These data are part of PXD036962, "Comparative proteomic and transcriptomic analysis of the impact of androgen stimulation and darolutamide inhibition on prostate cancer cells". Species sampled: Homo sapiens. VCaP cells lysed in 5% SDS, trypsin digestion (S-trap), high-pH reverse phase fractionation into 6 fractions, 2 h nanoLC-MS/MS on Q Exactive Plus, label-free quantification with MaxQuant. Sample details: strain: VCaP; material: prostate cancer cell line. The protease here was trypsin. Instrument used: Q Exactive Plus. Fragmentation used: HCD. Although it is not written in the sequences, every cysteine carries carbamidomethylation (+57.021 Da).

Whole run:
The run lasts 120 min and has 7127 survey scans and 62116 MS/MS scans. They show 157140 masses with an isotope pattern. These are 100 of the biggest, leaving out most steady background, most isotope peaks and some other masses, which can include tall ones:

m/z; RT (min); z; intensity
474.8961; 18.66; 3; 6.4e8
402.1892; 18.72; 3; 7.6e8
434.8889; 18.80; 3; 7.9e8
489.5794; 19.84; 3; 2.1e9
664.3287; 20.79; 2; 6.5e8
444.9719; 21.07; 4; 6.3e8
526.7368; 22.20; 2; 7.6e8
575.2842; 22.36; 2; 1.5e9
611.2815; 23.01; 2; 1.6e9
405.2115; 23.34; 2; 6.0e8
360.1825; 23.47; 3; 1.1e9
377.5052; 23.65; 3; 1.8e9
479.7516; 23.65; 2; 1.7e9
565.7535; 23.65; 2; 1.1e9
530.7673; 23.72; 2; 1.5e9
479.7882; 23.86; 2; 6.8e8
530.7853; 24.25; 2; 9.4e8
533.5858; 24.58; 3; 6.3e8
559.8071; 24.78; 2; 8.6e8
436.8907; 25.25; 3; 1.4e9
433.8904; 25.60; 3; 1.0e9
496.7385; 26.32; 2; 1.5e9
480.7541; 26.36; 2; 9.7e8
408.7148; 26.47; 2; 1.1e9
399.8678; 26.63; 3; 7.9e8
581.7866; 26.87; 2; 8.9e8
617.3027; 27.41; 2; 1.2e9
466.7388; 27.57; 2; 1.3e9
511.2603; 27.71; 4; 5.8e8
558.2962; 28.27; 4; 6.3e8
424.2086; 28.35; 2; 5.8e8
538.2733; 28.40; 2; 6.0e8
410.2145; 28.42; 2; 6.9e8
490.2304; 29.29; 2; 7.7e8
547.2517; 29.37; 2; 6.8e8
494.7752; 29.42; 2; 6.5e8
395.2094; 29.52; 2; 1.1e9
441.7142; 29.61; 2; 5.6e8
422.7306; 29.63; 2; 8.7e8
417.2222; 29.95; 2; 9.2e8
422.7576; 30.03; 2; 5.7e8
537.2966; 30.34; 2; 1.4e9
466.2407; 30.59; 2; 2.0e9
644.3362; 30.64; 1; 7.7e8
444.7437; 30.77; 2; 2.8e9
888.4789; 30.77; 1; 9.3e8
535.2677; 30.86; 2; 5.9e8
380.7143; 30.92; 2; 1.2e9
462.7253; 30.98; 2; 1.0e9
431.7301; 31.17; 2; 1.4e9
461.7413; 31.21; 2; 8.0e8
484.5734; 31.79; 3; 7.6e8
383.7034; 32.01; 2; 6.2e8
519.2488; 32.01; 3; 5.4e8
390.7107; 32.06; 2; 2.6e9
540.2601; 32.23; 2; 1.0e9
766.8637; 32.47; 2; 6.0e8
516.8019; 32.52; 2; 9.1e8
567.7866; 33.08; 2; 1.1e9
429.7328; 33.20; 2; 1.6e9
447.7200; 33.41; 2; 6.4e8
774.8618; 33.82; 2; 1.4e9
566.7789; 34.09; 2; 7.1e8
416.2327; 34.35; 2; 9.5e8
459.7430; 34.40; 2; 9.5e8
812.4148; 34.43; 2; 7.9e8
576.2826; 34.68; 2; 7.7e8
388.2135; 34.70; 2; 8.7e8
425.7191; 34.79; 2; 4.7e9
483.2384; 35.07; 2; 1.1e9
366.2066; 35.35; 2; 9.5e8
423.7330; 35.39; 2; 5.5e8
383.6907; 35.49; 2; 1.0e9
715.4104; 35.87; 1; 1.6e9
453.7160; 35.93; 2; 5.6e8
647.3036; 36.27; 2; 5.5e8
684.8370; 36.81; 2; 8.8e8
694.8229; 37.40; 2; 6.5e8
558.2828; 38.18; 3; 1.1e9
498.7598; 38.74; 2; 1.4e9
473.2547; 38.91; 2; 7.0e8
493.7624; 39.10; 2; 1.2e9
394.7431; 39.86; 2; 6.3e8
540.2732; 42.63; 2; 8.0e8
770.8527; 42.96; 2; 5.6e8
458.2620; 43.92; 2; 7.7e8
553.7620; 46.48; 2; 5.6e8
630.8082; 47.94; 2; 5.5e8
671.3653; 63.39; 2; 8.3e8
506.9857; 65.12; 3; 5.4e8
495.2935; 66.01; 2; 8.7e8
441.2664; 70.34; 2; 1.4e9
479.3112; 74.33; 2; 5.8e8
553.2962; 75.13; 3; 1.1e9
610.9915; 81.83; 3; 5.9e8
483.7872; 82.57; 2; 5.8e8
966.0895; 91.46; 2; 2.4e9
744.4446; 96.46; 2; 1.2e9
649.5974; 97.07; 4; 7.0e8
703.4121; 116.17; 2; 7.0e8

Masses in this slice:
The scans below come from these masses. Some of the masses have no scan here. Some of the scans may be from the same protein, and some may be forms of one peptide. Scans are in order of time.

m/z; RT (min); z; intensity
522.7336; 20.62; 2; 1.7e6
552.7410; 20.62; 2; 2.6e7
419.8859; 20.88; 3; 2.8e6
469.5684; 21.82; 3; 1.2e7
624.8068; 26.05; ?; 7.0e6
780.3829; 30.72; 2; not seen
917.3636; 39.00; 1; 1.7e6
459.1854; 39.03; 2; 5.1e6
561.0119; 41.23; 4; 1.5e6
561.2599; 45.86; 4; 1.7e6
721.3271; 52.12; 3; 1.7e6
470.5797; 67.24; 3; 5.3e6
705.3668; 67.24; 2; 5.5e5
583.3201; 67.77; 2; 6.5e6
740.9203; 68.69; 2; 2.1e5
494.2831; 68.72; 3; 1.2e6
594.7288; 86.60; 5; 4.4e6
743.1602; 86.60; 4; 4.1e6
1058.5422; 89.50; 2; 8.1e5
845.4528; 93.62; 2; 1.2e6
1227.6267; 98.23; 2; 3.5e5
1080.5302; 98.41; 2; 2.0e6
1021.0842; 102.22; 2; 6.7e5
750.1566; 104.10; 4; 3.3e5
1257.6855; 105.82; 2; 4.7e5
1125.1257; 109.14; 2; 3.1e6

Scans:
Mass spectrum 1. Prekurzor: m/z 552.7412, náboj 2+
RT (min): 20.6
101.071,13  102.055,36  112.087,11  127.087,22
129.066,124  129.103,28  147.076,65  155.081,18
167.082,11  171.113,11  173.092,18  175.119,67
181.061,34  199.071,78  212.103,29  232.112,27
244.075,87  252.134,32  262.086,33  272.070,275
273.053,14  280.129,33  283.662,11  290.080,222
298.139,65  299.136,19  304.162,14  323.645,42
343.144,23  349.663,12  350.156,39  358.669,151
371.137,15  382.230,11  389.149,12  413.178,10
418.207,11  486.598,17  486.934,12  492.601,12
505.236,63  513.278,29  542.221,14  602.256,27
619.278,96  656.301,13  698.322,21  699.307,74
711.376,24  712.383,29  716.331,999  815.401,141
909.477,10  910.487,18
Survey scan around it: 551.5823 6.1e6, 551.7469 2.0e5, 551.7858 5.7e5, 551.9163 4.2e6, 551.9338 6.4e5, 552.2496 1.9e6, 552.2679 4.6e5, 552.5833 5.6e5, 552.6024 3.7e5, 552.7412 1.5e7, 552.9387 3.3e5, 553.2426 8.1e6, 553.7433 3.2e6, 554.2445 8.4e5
Proposed peptides:
1. ECVPNSNER (0.99)
Protein: Serotransferrin (TF, Q29443, Bos taurus), a common contaminant
Peak annotations:
| m/z | ion |
|---|---|
| 175.12 | y1 |
| 304.16 | y2 |
| 418.21 | y3 |
| 505.24 | y4 |
| 619.28 | y5 |
| 716.33 | y6 |
| 358.67 | y6 2+ |
| 815.40 | y7 |
| 290.08 | b2 |
| 389.15 | b3 |
| 602.26 | y5-NH3 |
| 698.32 | y6-H2O |
| 699.31 | y6-NH3 |
| 349.66 | y6-H2O 2+ |
| 350.16 | y6-NH3 2+ |
| 272.07 | b2-H2O |
| 371.14 | b3-H2O |
| 102.06 | a1 |
| 262.09 | a2 |
| 212.10 | internal PN |
| 299.14 | internal PNS |
| 413.18 | internal PNSN |
| 542.22 | internal PNSNE |
| 112.09 | imm(R-NH3) |

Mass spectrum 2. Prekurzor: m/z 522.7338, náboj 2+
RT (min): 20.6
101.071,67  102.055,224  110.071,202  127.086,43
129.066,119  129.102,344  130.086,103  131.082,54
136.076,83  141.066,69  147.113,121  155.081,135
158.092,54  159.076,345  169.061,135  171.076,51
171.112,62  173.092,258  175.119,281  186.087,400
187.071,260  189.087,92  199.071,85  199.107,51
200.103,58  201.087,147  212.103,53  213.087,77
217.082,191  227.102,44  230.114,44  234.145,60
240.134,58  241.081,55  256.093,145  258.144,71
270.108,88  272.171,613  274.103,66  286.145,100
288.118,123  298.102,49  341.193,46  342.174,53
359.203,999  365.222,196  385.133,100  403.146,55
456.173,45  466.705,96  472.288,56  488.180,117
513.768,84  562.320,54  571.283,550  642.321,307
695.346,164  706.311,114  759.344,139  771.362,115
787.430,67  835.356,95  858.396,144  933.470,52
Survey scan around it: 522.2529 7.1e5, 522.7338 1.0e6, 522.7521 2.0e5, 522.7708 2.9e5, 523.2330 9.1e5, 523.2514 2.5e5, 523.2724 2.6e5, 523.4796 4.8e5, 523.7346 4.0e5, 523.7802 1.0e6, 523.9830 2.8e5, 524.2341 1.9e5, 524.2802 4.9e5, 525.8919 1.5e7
Proposed peptides:
1. DASEAPDPSR (0.99)
Protein: Transcription elongation factor A protein 2 (TCEA2, Q15560)
Peak annotations:
| m/z | ion |
|---|---|
| 175.12 | y1 |
| 359.20 | y3 |
| 571.28 | y5 |
| 286.15 | y5 2+ |
| 642.32 | y6 |
| 771.36 | y7 |
| 858.40 | y8 |
| 187.07 | b2 |
| 274.10 | b3 |
| 403.15 | b4 |
| 158.09 | y1-NH3 |
| 341.19 | y3-H2O |
| 342.17 | y3-NH3 |
| 169.06 | b2-H2O |
| 256.09 | b3-H2O |
| 385.13 | b4-H2O |
| 456.17 | b5-H2O |
| 159.08 | a2 |
| 173.09 | internal EA-CO |
| 189.09 | internal SE-CO |
| 199.07 | internal SE-H2O |
| 201.09 | internal EA |
| 213.09 | internal PD |
| 217.08 | internal SE |
| 270.11 | internal ASE-H2O |
| 288.12 | internal ASE |
| 102.06 | imm(E) |

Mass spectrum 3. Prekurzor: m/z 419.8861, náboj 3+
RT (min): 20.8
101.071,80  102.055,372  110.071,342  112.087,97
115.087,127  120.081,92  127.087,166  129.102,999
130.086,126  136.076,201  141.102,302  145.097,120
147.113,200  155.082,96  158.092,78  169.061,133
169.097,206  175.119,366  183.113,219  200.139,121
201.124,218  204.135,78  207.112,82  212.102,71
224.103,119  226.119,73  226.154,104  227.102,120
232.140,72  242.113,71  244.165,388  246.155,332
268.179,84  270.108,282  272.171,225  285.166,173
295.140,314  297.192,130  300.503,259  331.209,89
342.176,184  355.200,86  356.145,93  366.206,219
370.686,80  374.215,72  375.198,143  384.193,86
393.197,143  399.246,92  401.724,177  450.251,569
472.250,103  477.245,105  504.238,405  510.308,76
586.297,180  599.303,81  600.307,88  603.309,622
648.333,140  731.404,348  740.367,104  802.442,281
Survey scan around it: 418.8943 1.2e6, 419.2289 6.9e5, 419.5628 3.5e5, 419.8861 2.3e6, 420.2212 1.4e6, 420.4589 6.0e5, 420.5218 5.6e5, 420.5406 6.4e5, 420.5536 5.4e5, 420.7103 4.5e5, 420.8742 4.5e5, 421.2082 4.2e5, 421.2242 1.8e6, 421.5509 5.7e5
Proposed peptides:
1. EGTAPAKVEEAR (0.99)
Protein: T-box transcription factor TBX3 (TBX3, O15119)
Peak annotations:
| m/z | ion |
|---|---|
| 175.12 | y1 |
| 246.16 | y2 |
| 375.20 | y3 |
| 504.24 | y4 |
| 603.31 | y5 |
| 731.40 | y6 |
| 366.21 | y6 2+ |
| 802.44 | y7 |
| 401.72 | y7 2+ |
| 450.25 | y8 2+ |
| 158.09 | y1-NH3 |
| 169.06 | b2-H2O |
| 270.11 | b3-H2O |
| 102.06 | a1 |
| 297.19 | internal PAK |
| 112.09 | imm(R-NH3) |

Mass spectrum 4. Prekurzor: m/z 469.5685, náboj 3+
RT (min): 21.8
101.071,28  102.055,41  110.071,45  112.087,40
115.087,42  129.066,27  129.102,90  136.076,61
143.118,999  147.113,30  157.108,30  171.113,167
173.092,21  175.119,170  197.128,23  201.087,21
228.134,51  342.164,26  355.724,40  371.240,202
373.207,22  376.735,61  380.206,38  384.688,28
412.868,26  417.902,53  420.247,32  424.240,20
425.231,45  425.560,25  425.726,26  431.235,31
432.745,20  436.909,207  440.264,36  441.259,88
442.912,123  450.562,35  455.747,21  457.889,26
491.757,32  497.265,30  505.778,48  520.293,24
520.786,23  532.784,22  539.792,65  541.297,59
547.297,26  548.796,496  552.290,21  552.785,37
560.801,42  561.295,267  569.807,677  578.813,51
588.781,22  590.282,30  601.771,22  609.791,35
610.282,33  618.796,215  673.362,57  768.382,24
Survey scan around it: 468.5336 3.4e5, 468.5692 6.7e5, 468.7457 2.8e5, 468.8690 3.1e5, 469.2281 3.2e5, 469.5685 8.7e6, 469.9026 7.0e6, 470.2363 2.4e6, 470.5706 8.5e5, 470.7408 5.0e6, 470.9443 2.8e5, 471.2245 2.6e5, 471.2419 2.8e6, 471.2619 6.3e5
Proposed peptides:
1. GLGAEERRS(+79.97)PVR (0.95)
Protein: T-box transcription factor TBX3 (TBX3, O15119)
Peak annotations:
| m/z | ion |
|---|---|
| 175.12 | y1 |
| 371.24 | y3 |
| 425.73 | y6 2+ |
| 590.28 | y9 2+ |
| 618.80 | y10 2+ |
| 412.87 | y10 3+ |
| 450.56 | y11 3+ |
| 171.11 | b2 |
| 228.13 | b3 |
| 157.11 | y1-H2O |
| 440.26 | y4-H3PO4 |
| 376.74 | y6-H3PO4 2+ |
| 441.26 | y7-H3PO4 2+ |
| 505.78 | y8-H3PO4 2+ |
| 541.30 | y9-H3PO4 2+ |
| 569.81 | y10-H3PO4 2+ |
| 609.79 | y10-H2O 2+ |
| 610.28 | y10-NH3 2+ |
| 143.12 | a2 |
| 436.91 | precursor-H3PO4 3+ |
| 101.07 | internal GA-CO |
| 129.07 | internal GA |
| 173.09 | internal AE-CO |
| 197.13 | internal PV |
| 201.09 | internal AE |
| 102.06 | imm(E) |
| 112.09 | imm(R-NH3) |

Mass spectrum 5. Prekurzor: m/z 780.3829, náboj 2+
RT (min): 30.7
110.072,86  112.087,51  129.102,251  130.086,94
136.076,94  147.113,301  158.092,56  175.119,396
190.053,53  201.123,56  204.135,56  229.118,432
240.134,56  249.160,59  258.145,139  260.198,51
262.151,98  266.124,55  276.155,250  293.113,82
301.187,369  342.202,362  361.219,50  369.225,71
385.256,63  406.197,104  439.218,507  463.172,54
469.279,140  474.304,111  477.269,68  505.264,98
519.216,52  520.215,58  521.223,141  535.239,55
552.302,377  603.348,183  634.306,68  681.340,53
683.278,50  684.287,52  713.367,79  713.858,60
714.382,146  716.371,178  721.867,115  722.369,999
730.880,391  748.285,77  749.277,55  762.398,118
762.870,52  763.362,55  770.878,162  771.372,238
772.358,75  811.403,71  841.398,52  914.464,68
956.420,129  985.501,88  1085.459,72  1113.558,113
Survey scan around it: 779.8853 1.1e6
Proposed peptides:
1. DAGGGAGAAGRDELVSR at M+1 (0.90)
Protein: Protein arginine N-methyltransferase 9 (PRMT9, Q6P2P2)
Peak annotations:
| m/z | ion |
|---|---|
| 175.12 | y1 |
| 262.15 | y2 |
| 361.22 | y3 |
| 474.30 | y4 |
| 603.35 | y5 |
| 722.37 | y16 2+ |
| 841.40 | b11 |
| 956.42 | b12 |
| 1085.46 | b13 |
| 158.09 | y1-NH3 |
| 914.46 | y8-NH3 |
| 985.50 | y9-NH3 |
| 1113.56 | y11-NH3 |
| 713.37 | y16-H2O 2+ |
| 713.86 | y16-NH3 2+ |
| 770.88 | precursor-H2O 2+ |
| 771.37 | precursor-NH3 2+ |
| 342.20 | internal ELV |
| 112.09 | imm(R-NH3) |

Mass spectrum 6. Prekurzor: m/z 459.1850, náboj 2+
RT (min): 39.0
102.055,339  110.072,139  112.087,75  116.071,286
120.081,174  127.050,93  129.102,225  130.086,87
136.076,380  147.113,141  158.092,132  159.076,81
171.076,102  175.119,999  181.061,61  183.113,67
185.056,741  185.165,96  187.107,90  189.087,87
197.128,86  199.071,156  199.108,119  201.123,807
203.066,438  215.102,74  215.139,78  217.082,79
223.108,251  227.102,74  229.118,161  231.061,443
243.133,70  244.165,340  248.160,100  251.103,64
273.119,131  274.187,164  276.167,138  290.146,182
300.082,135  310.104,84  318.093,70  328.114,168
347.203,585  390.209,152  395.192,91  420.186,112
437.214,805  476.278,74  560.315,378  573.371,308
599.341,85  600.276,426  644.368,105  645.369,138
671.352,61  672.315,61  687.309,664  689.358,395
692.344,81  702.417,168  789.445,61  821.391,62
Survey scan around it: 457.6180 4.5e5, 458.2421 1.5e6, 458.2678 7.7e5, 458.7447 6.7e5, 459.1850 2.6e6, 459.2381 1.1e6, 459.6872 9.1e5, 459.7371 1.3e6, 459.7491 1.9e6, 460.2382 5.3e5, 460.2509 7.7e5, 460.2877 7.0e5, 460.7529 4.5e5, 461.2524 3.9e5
Proposed peptides:
1. DDSYFDR (0.99)
Protein: Nuclear receptor coactivator 5 (NCOA5, Q9HCD5)
Peak annotations:
| m/z | ion |
|---|---|
| 175.12 | y1 |
| 290.15 | y2 |
| 437.21 | y3 |
| 600.28 | y4 |
| 687.31 | y5 |
| 231.06 | b2 |
| 318.09 | b3 |
| 158.09 | y1-NH3 |
| 273.12 | y2-NH3 |
| 420.19 | y3-NH3 |
| 300.08 | b3-H2O |
| 203.07 | a2 |
| 112.09 | imm(R-NH3) |
| 120.08 | imm(F) |
| 136.08 | imm(Y) |

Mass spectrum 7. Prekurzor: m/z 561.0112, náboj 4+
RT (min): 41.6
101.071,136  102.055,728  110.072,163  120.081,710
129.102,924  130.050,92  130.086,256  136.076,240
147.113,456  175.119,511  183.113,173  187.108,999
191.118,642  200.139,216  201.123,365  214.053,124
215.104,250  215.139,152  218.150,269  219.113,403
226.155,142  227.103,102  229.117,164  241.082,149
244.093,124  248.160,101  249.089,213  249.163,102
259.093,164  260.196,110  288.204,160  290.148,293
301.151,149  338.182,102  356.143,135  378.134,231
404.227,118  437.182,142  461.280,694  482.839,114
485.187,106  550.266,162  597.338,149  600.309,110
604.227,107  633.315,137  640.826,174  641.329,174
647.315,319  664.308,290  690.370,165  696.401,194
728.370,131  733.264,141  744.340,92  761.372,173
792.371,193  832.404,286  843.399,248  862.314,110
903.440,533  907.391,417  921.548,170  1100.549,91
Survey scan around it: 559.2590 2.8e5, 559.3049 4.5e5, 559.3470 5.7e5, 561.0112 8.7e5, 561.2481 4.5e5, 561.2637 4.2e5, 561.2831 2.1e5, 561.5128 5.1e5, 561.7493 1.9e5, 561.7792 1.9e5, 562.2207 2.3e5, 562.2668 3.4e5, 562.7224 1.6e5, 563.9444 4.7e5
Proposed peptides:
1. TM(+15.99)EPEEEVEDDPKVHLEAK (0.99)
Protein: T-box transcription factor TBX3 (TBX3, O15119)
Peak annotations:
| m/z | ion |
|---|---|
| 147.11 | y1 |
| 218.15 | y2 |
| 597.34 | y5 |
| 696.40 | y6 |
| 921.55 | y8 |
| 461.28 | y8 2+ |
| 640.83 | y11 2+ |
| 690.37 | y12 2+ |
| 249.09 | b2 |
| 378.13 | b3 |
| 604.23 | b5 |
| 733.26 | b6 |
| 862.31 | b7 |
| 129.10 | y1-H2O |
| 130.09 | y1-NH3 |
| 200.14 | y2-H2O |
| 201.12 | y2-NH3 |
| 356.14 | internal EPE |
| 485.19 | internal EPEE |
| 102.06 | imm(E) |
| 110.07 | imm(H) |
| 641.33 | y11 2+ M+1 |
Another precursor seems to contribute: AFAAQEDLEK/2 at m/z 561.28, with b2 219.11, b3 290.15, y6 761.37, y7 832.40, y8 903.44

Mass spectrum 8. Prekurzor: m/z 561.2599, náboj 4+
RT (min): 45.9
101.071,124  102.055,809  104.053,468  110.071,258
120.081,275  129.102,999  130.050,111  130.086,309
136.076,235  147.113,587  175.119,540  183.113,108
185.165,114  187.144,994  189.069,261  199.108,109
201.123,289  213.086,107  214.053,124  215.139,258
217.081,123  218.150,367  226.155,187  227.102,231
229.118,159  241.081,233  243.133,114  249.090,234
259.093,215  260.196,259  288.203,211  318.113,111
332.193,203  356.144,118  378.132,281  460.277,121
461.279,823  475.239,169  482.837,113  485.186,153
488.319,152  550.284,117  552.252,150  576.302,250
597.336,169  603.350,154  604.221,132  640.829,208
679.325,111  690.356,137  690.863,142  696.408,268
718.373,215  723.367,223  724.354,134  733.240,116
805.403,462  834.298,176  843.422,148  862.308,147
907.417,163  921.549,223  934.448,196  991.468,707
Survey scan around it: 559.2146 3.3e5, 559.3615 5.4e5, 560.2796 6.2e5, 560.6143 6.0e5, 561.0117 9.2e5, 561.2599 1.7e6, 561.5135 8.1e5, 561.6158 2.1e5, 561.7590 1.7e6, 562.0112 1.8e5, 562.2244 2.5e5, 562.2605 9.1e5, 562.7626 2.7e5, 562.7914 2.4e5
Proposed peptides:
1. TM(+15.99)EPEEEVEDDPKVHLEAK at M+1 (0.99)
Protein: T-box transcription factor TBX3 (TBX3, O15119)
Peak annotations:
| m/z | ion |
|---|---|
| 147.11 | y1 |
| 218.15 | y2 |
| 460.28 | y4 |
| 597.34 | y5 |
| 696.41 | y6 |
| 921.55 | y8 |
| 461.28 | y8 2+ |
| 576.30 | y10 2+ |
| 640.83 | y11 2+ |
| 690.36 | y12 2+ |
| 249.09 | b2 |
| 378.13 | b3 |
| 604.22 | b5 |
| 862.31 | b7 |
| 129.10 | y1-H2O |
| 130.09 | y1-NH3 |
| 201.12 | y2-NH3 |
| 356.14 | internal EPE |
| 485.19 | internal EPEE |
| 102.06 | imm(E) |
| 104.05 | imm(M) |
| 110.07 | imm(H) |
| 690.86 | y12 2+ M+1 |

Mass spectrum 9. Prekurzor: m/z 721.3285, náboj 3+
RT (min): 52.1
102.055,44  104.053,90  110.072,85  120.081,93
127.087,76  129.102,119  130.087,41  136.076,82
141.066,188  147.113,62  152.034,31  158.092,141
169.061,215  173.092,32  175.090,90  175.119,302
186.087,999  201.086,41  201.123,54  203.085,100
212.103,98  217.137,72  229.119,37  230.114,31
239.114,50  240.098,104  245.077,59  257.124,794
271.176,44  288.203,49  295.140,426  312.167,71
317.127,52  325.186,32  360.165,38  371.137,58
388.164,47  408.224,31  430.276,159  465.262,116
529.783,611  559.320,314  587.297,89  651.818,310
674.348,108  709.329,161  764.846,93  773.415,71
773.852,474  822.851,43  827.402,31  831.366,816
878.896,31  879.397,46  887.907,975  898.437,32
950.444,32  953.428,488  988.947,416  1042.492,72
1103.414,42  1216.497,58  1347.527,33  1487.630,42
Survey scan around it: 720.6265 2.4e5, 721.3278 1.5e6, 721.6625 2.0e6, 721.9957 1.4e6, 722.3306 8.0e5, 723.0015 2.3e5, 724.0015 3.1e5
Proposed peptides:
1. ANAMLDEDEDERVDEAALR (0.99)
Protein: Ubiquitin-associated domain-containing protein 1 (UBAC1, Q9BSL1)
Peak annotations:
| m/z | ion |
|---|---|
| 175.12 | y1 |
| 288.20 | y2 |
| 430.28 | y4 |
| 559.32 | y5 |
| 674.35 | y6 |
| 773.42 | y7 |
| 465.26 | y8 2+ |
| 529.78 | y9 2+ |
| 587.30 | y10 2+ |
| 651.82 | y11 2+ |
| 709.33 | y12 2+ |
| 773.85 | y13 2+ |
| 831.37 | y14 2+ |
| 887.91 | y15 2+ |
| 953.43 | y16 2+ |
| 988.95 | y17 2+ |
| 186.09 | b2 |
| 257.12 | b3 |
| 388.16 | b4 |
| 271.18 | y2-NH3 |
| 764.85 | y13-H2O 2+ |
| 822.85 | y14-NH3 2+ |
| 878.90 | y15-H2O 2+ |
| 879.40 | y15-NH3 2+ |
| 169.06 | b2-NH3 |
| 239.11 | b3-H2O |
| 240.10 | b3-NH3 |
| 371.14 | b4-NH3 |
| 158.09 | a2 |
| 173.09 | internal EA-CO |
| 175.09 | internal AM-CO |
| 201.09 | internal EA |
| 201.12 | internal LD-CO |
| 203.09 | internal AM |
| 229.12 | internal LD |
| 245.08 | internal DE |
| 317.13 | internal NAM |
| 102.06 | imm(E) |
| 104.05 | imm(M) |

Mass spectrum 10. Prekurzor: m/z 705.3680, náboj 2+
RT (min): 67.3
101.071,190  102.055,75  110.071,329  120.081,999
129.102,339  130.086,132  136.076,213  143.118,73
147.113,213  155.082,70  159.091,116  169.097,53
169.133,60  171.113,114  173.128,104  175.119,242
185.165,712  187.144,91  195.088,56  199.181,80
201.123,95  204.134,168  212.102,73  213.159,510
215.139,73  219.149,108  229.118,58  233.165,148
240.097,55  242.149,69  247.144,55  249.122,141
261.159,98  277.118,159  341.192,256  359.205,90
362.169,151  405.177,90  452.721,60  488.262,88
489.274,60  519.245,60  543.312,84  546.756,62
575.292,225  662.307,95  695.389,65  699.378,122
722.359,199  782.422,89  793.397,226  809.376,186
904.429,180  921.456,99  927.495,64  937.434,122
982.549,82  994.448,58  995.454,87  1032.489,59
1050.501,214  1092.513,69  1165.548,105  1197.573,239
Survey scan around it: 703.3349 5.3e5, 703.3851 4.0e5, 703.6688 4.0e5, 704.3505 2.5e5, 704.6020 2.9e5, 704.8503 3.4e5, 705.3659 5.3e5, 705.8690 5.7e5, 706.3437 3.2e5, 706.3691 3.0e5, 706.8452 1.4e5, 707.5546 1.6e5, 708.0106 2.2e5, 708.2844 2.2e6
Proposed peptides:
1. VLFEQAFSFHGK (0.99)
Protein: REST corepressor 3 (RCOR3, Q9P2K3) (or a close relative)
Peak annotations:
| m/z | ion |
|---|---|
| 147.11 | y1 |
| 204.13 | y2 |
| 341.19 | y3 |
| 488.26 | y4 |
| 575.29 | y5 |
| 722.36 | y6 |
| 793.40 | y7 |
| 921.46 | y8 |
| 1050.50 | y9 |
| 1197.57 | y10 |
| 213.16 | b2 |
| 489.27 | b4 |
| 129.10 | y1-H2O |
| 130.09 | y1-NH3 |
| 904.43 | y8-NH3 |
| 452.72 | y8-NH3 2+ |
| 1032.49 | y9-H2O |
| 185.17 | a2 |
| 195.09 | internal HG |
| 233.17 | internal LF-CO |
| 249.12 | internal FE-CO |
| 261.16 | internal LF |
| 277.12 | internal FE |
| 405.18 | internal FEQ |
| 101.07 | imm(Q) |
| 102.06 | imm(E) |
| 110.07 | imm(H) |
| 120.08 | imm(F) |

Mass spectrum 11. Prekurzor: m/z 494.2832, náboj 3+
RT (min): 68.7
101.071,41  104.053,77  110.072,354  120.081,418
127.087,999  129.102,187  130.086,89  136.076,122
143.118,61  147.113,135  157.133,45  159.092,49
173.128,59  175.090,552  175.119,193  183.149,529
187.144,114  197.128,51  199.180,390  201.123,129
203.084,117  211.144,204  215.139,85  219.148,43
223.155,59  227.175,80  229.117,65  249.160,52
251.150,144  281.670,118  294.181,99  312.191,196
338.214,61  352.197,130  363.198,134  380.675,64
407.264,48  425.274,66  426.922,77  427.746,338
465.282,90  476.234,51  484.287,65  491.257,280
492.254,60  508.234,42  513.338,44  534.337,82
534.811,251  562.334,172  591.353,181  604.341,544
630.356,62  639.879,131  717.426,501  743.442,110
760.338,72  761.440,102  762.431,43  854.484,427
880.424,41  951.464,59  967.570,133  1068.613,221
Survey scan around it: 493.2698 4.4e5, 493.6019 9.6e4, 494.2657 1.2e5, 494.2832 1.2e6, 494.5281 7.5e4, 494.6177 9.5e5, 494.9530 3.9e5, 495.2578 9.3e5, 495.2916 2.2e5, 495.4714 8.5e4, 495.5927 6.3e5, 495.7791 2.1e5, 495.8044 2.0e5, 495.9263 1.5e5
Proposed peptides:
1. AMPITLHLLQSTR (0.99)
Protein: Transcription elongation factor A protein 2 (TCEA2, Q15560)
Peak annotations:
| m/z | ion |
|---|---|
| 175.12 | y1 |
| 363.20 | y3 |
| 491.26 | y4 |
| 604.34 | y5 |
| 717.43 | y6 |
| 854.48 | y7 |
| 427.75 | y7 2+ |
| 967.57 | y8 |
| 484.29 | y8 2+ |
| 1068.61 | y9 |
| 534.81 | y9 2+ |
| 591.35 | y10 2+ |
| 639.88 | y11 2+ |
| 426.92 | y11 3+ |
| 203.08 | b2 |
| 175.09 | a2 |
| 183.15 | internal PI-CO |
| 187.14 | internal IT-CO |
| 197.13 | internal IT-H2O |
| 199.18 | internal LL-CO |
| 211.14 | internal PI |
| 215.14 | internal IT |
| 223.16 | internal LH-CO |
| 227.18 | internal LL |
| 251.15 | internal LH |
| 294.18 | internal PIT-H2O |
| 312.19 | internal PIT |
| 352.20 | internal TLH |
| 425.27 | internal PITL |
| 465.28 | internal ITLH |
| 562.33 | internal PITLH |
| 101.07 | imm(Q) |
| 104.05 | imm(M) |
| 110.07 | imm(H) |

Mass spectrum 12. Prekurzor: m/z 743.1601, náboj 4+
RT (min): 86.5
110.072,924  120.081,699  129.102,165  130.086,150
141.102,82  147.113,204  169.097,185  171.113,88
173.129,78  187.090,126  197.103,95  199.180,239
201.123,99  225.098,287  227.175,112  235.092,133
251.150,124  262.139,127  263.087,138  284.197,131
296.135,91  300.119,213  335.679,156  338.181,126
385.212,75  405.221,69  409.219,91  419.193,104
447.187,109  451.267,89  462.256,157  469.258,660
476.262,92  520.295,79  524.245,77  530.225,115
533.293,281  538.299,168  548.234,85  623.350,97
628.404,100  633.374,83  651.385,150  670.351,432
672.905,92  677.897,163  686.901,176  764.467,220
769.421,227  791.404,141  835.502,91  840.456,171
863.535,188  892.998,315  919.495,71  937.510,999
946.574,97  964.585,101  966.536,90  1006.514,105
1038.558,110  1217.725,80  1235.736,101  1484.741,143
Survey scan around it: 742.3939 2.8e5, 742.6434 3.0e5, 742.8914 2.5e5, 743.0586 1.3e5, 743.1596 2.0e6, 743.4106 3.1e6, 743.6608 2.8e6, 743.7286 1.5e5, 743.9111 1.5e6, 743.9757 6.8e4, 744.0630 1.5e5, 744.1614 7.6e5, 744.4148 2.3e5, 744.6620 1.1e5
Proposed peptides:
1. LLSHSLLVTLASHLPSDFTPAVHASLDK (0.99)
Protein: Hemoglobin subunit alpha (HBA, P01966, Bos taurus) (or a close relative), a common contaminant
Peak annotations:
| m/z | ion |
|---|---|
| 147.11 | y1 |
| 262.14 | y2 |
| 462.26 | y4 |
| 533.29 | y5 |
| 670.35 | y6 |
| 335.68 | y6 2+ |
| 769.42 | y7 |
| 385.21 | y7 2+ |
| 840.46 | y8 |
| 937.51 | y9 |
| 469.26 | y9 2+ |
| 1038.56 | y10 |
| 1484.74 | y14 |
| 227.18 | b2 |
| 451.27 | b4 |
| 538.30 | b5 |
| 651.39 | b6 |
| 764.47 | b7 |
| 863.54 | b8 |
| 964.59 | b9 |
| 1235.74 | b12 |
| 686.90 | b13 2+ |
| 893.00 | b17 2+ |
| 966.54 | b18 2+ |
| 129.10 | y1-H2O |
| 130.09 | y1-NH3 |
| 919.50 | y9-H2O |
| 633.37 | b6-H2O |
| 946.57 | b9-H2O |
| 1217.73 | b12-H2O |
| 677.90 | b13-H2O 2+ |
| 199.18 | a2 |
| 141.10 | internal PA-CO |
| 169.10 | internal PA |
| 171.11 | internal AV |
| 173.13 | internal LS-CO |
| 197.10 | internal SH-CO |
| 201.12 | internal LS |
| 225.10 | internal SH |
| 251.15 | internal HL |
| 296.14 | internal ASH |
| 300.12 | internal PSD |
| 338.18 | internal LSH |
| 409.22 | internal LASH |
| 447.19 | internal PSDF |
| 476.26 | internal PAVHA |
| 548.23 | internal PSDFT |
| 110.07 | imm(H) |
| 120.08 | imm(F) |

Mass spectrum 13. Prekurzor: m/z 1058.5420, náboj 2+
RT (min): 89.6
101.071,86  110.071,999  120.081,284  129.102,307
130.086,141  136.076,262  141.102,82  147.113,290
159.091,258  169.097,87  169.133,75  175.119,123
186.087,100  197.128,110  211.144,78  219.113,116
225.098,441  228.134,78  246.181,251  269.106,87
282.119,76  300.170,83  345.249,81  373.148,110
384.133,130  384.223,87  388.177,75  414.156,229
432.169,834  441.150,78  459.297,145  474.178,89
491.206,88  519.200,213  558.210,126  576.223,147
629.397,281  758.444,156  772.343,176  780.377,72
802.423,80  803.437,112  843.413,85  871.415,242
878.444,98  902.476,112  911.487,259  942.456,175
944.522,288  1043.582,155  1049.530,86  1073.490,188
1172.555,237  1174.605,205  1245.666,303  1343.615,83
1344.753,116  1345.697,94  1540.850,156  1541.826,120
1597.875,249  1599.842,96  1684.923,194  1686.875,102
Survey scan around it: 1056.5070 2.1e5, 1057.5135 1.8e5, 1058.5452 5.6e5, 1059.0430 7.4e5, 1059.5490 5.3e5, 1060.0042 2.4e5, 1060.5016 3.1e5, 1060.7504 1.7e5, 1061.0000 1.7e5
Proposed peptides:
1. YMHSGPVVAMVWEGLNVVK (0.99)
Protein: Isoform 3 of Nucleoside diphosphate kinase B (NME2, P22392-2) (or a close relative)
Peak annotations:
| m/z | ion |
|---|---|
| 147.11 | y1 |
| 246.18 | y2 |
| 345.25 | y3 |
| 459.30 | y4 |
| 629.40 | y6 |
| 758.44 | y7 |
| 944.52 | y8 |
| 1043.58 | y9 |
| 1245.67 | y11 |
| 1540.85 | y14 |
| 1597.88 | y15 |
| 1684.92 | y16 |
| 911.49 | y17 2+ |
| 432.17 | b3 |
| 519.20 | b4 |
| 576.22 | b5 |
| 772.34 | b7 |
| 871.42 | b8 |
| 942.46 | b9 |
| 1073.49 | b10 |
| 1172.56 | b11 |
| 129.10 | y1-H2O |
| 130.09 | y1-NH3 |
| 902.48 | y17-H2O 2+ |
| 414.16 | b3-H2O |
| 558.21 | b5-H2O |
| 491.21 | a4 |
| 843.41 | a8 |
| 1049.53 | precursor-H2O 2+ |
| 169.13 | internal PV-CO |
| 197.13 | internal PV |
| 225.10 | internal HS |
| 228.13 | internal LN |
| 269.11 | internal MH |
| 282.12 | internal HSG |
| 373.15 | internal WEG |
| 384.22 | internal GLNV |
| 110.07 | imm(H) |
| 136.08 | imm(Y) |
| 159.09 | imm(W) |

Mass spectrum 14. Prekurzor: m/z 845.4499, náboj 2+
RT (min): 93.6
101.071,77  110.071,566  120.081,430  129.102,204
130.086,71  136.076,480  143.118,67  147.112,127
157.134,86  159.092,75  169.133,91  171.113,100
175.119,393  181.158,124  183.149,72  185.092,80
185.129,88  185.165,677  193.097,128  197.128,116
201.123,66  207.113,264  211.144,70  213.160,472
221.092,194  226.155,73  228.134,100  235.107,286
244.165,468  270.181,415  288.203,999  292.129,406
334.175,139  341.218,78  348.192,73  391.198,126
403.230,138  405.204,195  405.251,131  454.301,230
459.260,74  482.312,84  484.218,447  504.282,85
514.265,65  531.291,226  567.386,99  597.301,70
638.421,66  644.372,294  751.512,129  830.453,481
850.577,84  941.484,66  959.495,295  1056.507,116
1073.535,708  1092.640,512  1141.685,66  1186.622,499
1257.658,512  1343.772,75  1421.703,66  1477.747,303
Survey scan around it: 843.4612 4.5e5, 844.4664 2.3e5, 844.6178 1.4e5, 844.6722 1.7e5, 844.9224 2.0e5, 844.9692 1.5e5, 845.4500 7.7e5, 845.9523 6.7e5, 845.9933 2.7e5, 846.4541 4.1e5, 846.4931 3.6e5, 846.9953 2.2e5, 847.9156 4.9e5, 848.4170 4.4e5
Proposed peptides:
1. VLGYALNEWLQDIR (0.99)
Protein: Autophagy-related protein 2 homolog A (ATG2A, Q2TAZ0)
Peak annotations:
| m/z | ion |
|---|---|
| 175.12 | y1 |
| 288.20 | y2 |
| 403.23 | y3 |
| 531.29 | y4 |
| 644.37 | y5 |
| 830.45 | y6 |
| 959.50 | y7 |
| 1073.54 | y8 |
| 1186.62 | y9 |
| 1257.66 | y10 |
| 1477.75 | y12 |
| 213.16 | b2 |
| 270.18 | b3 |
| 504.28 | b5 |
| 514.27 | y4-NH3 |
| 941.48 | y7-H2O |
| 1056.51 | y8-NH3 |
| 185.17 | a2 |
| 143.12 | internal LG-CO |
| 157.13 | internal AL-CO |
| 171.11 | internal LG |
| 185.13 | internal AL |
| 193.10 | internal GY-CO |
| 207.11 | internal YA-CO |
| 221.09 | internal GY |
| 228.13 | internal LN |
| 235.11 | internal YA |
| 292.13 | internal GYA |
| 334.18 | internal LGY |
| 348.19 | internal YAL |
| 101.07 | imm(Q) |
| 136.08 | imm(Y) |
| 159.09 | imm(W) |

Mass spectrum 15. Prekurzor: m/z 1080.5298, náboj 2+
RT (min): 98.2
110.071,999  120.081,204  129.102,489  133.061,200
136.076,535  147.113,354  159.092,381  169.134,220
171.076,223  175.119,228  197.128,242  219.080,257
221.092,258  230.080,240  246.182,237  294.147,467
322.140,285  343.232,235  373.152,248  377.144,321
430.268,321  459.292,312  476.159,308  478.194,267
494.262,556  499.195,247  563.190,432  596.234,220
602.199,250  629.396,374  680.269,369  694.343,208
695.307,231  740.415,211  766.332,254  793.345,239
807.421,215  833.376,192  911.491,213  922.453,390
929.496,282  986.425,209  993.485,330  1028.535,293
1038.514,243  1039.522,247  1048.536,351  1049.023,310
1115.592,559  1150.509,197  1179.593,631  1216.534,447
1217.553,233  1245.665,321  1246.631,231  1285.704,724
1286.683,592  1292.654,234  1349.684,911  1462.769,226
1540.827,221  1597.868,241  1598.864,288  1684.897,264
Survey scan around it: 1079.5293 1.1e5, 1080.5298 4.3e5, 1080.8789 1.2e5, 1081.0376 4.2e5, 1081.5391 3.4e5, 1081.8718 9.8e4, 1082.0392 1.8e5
Against scan 13, the neutral mass is about 43.98 Da heavier. Shared peaks include that scan's y2, y4, y6, y11, y14, y15, y16 and y17 2+. Moved by the same mass: that scan's b4 to 563.19, b9 to 986.43, b11 to 1216.53.
Proposed peptides:
1. (+27.99)-YM(+15.99)HSGPVVAMVWEGLNVVK (0.75)
Protein: Isoform 3 of Nucleoside diphosphate kinase B (NME2, P22392-2) (or a close relative), if the peptide is right
Peak annotations:
| m/z | ion |
|---|---|
| 147.11 | y1 |
| 246.18 | y2 |
| 459.29 | y4 |
| 629.40 | y6 |
| 1245.67 | y11 |
| 1540.83 | y14 |
| 1597.87 | y15 |
| 1684.90 | y16 |
| 911.49 | y17 2+ |
| 476.16 | b3 |
| 563.19 | b4 |
| 986.43 | b9 |
| 1216.53 | b11 |
| 766.33 | b13 2+ |
| 129.10 | y1-H2O |
| 740.42 | y7-H2O |
| 499.20 | b4-CH4SO |
| 602.20 | b5-H2O |
| 1048.54 | precursor-CH4SO 2+ |
| 373.15 | internal WEG |
| 110.07 | imm(H) |
| 136.08 | imm(Y) |
| 159.09 | imm(W) |
| 1598.86 | y15 M+1 |

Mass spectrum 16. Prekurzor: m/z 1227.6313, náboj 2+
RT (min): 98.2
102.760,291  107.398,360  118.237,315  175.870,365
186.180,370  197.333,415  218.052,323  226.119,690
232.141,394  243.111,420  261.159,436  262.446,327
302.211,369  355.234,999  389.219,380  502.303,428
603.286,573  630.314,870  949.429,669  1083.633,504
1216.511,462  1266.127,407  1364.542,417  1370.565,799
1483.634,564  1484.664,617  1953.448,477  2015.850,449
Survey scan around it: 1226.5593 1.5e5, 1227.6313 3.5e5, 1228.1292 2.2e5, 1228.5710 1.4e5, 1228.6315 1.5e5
Proposed peptides: not identified

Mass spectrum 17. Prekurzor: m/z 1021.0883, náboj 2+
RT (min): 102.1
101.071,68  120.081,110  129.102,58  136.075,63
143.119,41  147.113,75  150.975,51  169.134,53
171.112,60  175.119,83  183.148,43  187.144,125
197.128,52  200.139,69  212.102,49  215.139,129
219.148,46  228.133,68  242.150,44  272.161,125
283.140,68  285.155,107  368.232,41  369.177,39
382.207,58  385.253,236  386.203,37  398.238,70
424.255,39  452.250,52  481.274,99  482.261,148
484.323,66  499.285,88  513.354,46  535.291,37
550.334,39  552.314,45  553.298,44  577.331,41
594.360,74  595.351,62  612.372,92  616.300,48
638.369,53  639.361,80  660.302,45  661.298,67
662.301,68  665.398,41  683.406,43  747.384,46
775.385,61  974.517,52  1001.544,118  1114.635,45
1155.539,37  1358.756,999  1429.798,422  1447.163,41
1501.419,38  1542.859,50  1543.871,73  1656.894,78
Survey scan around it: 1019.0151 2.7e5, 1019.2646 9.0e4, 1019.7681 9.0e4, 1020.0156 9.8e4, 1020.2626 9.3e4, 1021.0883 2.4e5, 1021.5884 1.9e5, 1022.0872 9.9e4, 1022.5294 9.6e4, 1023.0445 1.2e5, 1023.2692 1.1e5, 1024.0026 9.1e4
Proposed peptides:
1. TLGLNIAPFINQFQVPIR (0.98)
Protein: Protein arginine N-methyltransferase 9 (PRMT9, Q6P2P2)
Peak annotations:
| m/z | ion |
|---|---|
| 175.12 | y1 |
| 385.25 | y3 |
| 484.32 | y4 |
| 1001.54 | y8 |
| 1114.64 | y9 |
| 1358.76 | y11 |
| 1542.86 | y13 |
| 215.14 | b2 |
| 272.16 | b3 |
| 499.29 | b5 |
| 612.37 | b6 |
| 683.41 | b7 |
| 1429.80 | b13 |
| 1656.89 | b15 |
| 368.23 | y3-NH3 |
| 197.13 | b2-H2O |
| 481.27 | b5-H2O |
| 482.26 | b5-NH3 |
| 594.36 | b6-H2O |
| 595.35 | b6-NH3 |
| 665.40 | b7-H2O |
| 187.14 | a2 |
| 143.12 | internal LG-CO |
| 171.11 | internal LG |
| 200.14 | internal LN-CO |
| 228.13 | internal LN |
| 285.16 | internal GLN |
| 398.24 | internal LGLN |
| 747.38 | internal PFINQF |
| 101.07 | imm(Q) |
| 120.08 | imm(F) |
| 1543.87 | y13 M+1 |

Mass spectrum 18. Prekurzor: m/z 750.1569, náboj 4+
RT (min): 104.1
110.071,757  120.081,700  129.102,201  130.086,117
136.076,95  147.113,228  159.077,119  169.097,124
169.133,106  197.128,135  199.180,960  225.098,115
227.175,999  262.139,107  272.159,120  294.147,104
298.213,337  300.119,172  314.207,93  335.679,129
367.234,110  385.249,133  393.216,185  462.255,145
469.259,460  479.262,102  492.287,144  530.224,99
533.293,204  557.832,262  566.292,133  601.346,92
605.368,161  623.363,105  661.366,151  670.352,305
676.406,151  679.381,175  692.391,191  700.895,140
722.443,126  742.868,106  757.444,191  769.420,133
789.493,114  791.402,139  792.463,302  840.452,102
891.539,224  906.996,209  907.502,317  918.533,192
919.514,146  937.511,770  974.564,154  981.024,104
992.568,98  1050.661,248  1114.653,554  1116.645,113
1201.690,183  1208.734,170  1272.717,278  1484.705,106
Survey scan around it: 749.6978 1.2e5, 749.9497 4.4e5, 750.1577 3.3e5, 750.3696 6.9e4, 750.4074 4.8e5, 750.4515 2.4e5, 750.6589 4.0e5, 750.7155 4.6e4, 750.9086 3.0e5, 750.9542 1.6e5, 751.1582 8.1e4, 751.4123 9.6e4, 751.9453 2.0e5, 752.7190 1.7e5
Proposed peptides:
1. (+27.99)-LLSHSLLVTLASHLPSDFTPAVHASLDK (0.45)
2. LLS(+27.99)HSLLVTLASHLPSDFTPAVHASLDK (0.30)
3. LLSHS(+27.99)LLVTLASHLPSDFTPAVHASLDK (0.15)
Protein: Hemoglobin subunit alpha (HBA, P01966, Bos taurus) (or a close relative), a common contaminant
Peak annotations (top candidate):
| m/z | ion |
|---|---|
| 147.11 | y1 |
| 262.14 | y2 |
| 462.26 | y4 |
| 533.29 | y5 |
| 670.35 | y6 |
| 335.68 | y6 2+ |
| 769.42 | y7 |
| 840.45 | y8 |
| 937.51 | y9 |
| 469.26 | y9 2+ |
| 742.87 | y14 2+ |
| 479.26 | b4 |
| 566.29 | b5 |
| 679.38 | b6 |
| 792.46 | b7 |
| 891.54 | b8 |
| 992.57 | b9 |
| 700.90 | b13 2+ |
| 757.44 | b14 2+ |
| 907.00 | b17 2+ |
| 129.10 | y1-H2O |
| 130.09 | y1-NH3 |
| 661.37 | b6-H2O |
| 974.56 | b9-H2O |
| 623.36 | b12-H2O 2+ |
| 227.18 | a2 |
| 314.21 | a3 |
| 159.08 | internal AS |
| 169.10 | internal PA |
| 225.10 | internal SH |
| 272.16 | internal LAS |
| 300.12 | internal PSD |
| 110.07 | imm(H) |
| 120.08 | imm(F) |
| 907.50 | b17 2+ M+1 |

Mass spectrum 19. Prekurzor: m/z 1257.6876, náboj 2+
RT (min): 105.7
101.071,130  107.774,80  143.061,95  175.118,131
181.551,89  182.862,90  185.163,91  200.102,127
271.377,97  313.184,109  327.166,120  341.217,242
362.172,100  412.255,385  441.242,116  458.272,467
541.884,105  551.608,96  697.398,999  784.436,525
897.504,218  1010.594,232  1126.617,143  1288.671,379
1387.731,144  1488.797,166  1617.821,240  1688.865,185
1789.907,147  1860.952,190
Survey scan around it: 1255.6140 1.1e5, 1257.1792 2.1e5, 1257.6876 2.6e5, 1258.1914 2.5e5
Proposed peptides:
1. LVQAIQATAETVYDILSPAAPVSR at M+1 (0.99)
Protein: Autophagy-related protein 2 homolog A (ATG2A, Q2TAZ0)
Peak annotations:
| m/z | ion |
|---|---|
| 175.12 | y1 |
| 458.27 | y4 |
| 697.40 | y7 |
| 784.44 | y8 |
| 897.50 | y9 |
| 1010.59 | y10 |
| 1288.67 | y12 |
| 1387.73 | y13 |
| 1488.80 | y14 |
| 1617.82 | y15 |
| 1688.87 | y16 |
| 1789.91 | y17 |
| 1860.95 | y18 |
| 341.22 | b3 |
| 412.26 | b4 |
| 1126.62 | b11 |
| 441.24 | y4-NH3 |
| 185.16 | a2 |
| 200.10 | internal QA |
| 313.18 | internal QAI |
| 327.17 | internal SPAA |
| 101.07 | imm(Q) |

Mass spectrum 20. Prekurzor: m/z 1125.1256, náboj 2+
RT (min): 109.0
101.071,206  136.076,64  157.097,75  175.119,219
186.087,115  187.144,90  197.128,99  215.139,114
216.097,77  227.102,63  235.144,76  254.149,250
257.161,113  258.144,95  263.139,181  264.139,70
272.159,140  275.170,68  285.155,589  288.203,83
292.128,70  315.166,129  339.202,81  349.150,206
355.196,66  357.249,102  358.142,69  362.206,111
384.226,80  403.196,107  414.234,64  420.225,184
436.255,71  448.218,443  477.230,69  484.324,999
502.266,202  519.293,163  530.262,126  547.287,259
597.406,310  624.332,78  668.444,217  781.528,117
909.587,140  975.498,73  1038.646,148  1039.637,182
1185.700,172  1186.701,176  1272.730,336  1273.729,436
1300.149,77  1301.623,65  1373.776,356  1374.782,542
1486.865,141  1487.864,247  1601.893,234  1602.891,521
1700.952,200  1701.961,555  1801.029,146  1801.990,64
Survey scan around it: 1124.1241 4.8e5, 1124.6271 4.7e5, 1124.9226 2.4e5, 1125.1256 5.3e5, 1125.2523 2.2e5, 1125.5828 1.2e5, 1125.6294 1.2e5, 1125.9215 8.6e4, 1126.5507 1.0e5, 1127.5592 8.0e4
Proposed peptides: no reliable match

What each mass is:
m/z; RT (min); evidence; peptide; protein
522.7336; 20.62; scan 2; DASEAPDPSR; TCEA2
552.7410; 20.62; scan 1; ECVPNSNER; TF of Bos taurus, a contaminant
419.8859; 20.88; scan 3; EGTAPAKVEEAR; TBX3
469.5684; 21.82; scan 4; GLGAEERRS(+79.97)PVR; TBX3
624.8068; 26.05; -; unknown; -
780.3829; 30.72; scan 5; DAGGGAGAAGRDELVSR at M+1; PRMT9
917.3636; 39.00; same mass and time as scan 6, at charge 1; DDSYFDR; NCOA5
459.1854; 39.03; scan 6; DDSYFDR; NCOA5
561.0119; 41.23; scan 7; TM(+15.99)EPEEEVEDDPKVHLEAK; TBX3
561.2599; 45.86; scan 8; TM(+15.99)EPEEEVEDDPKVHLEAK at M+1; TBX3
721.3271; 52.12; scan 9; ANAMLDEDEDERVDEAALR; UBAC1
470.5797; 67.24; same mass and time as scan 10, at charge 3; VLFEQAFSFHGK; RCOR3 (or a close relative)
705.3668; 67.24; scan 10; VLFEQAFSFHGK; RCOR3 (or a close relative)
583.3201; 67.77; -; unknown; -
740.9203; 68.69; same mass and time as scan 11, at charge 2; AMPITLHLLQSTR; TCEA2
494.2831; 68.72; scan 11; AMPITLHLLQSTR; TCEA2
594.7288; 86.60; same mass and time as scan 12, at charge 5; LLSHSLLVTLASHLPSDFTPAVHASLDK; HBA of Bos taurus (or a close relative), a contaminant
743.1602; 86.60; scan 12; LLSHSLLVTLASHLPSDFTPAVHASLDK; HBA of Bos taurus (or a close relative), a contaminant
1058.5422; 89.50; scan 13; YMHSGPVVAMVWEGLNVVK; NME2 (or a close relative)
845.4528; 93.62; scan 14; VLGYALNEWLQDIR; ATG2A
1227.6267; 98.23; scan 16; unknown; -
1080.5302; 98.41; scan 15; (+27.99)-YM(+15.99)HSGPVVAMVWEGLNVVK (uncertain); NME2 (or a close relative), if the peptide is right
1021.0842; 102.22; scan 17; TLGLNIAPFINQFQVPIR; PRMT9
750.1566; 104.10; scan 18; (+27.99)-LLSHSLLVTLASHLPSDFTPAVHASLDK (site uncertain); HBA of Bos taurus (or a close relative), a contaminant
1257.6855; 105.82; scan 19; LVQAIQATAETVYDILSPAAPVSR at M+1; ATG2A
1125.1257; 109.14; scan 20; unknown; -

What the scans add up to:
- Scans 2 and 11: 2 peptides of Transcription elongation factor A protein 2 (TCEA2, Q15560). These scans cover residues 36-48 and 102-111 of its 299 residues.
- Scans 3, 4, 7 and 8: 3 peptides of T-box transcription factor TBX3 (TBX3, O15119). These scans cover residues 92-110 and 448-471 of its 743 residues.
- Scans 5 and 17: 2 peptides of Protein arginine N-methyltransferase 9 (PRMT9, Q6P2P2). These scans cover residues 11-27 and 720-737 of its 845 residues.
- Scans 14 and 19: 2 peptides of Autophagy-related protein 2 homolog A (ATG2A, Q2TAZ0). These scans cover residues 1724-1737 and 1804-1827 of its 1938 residues.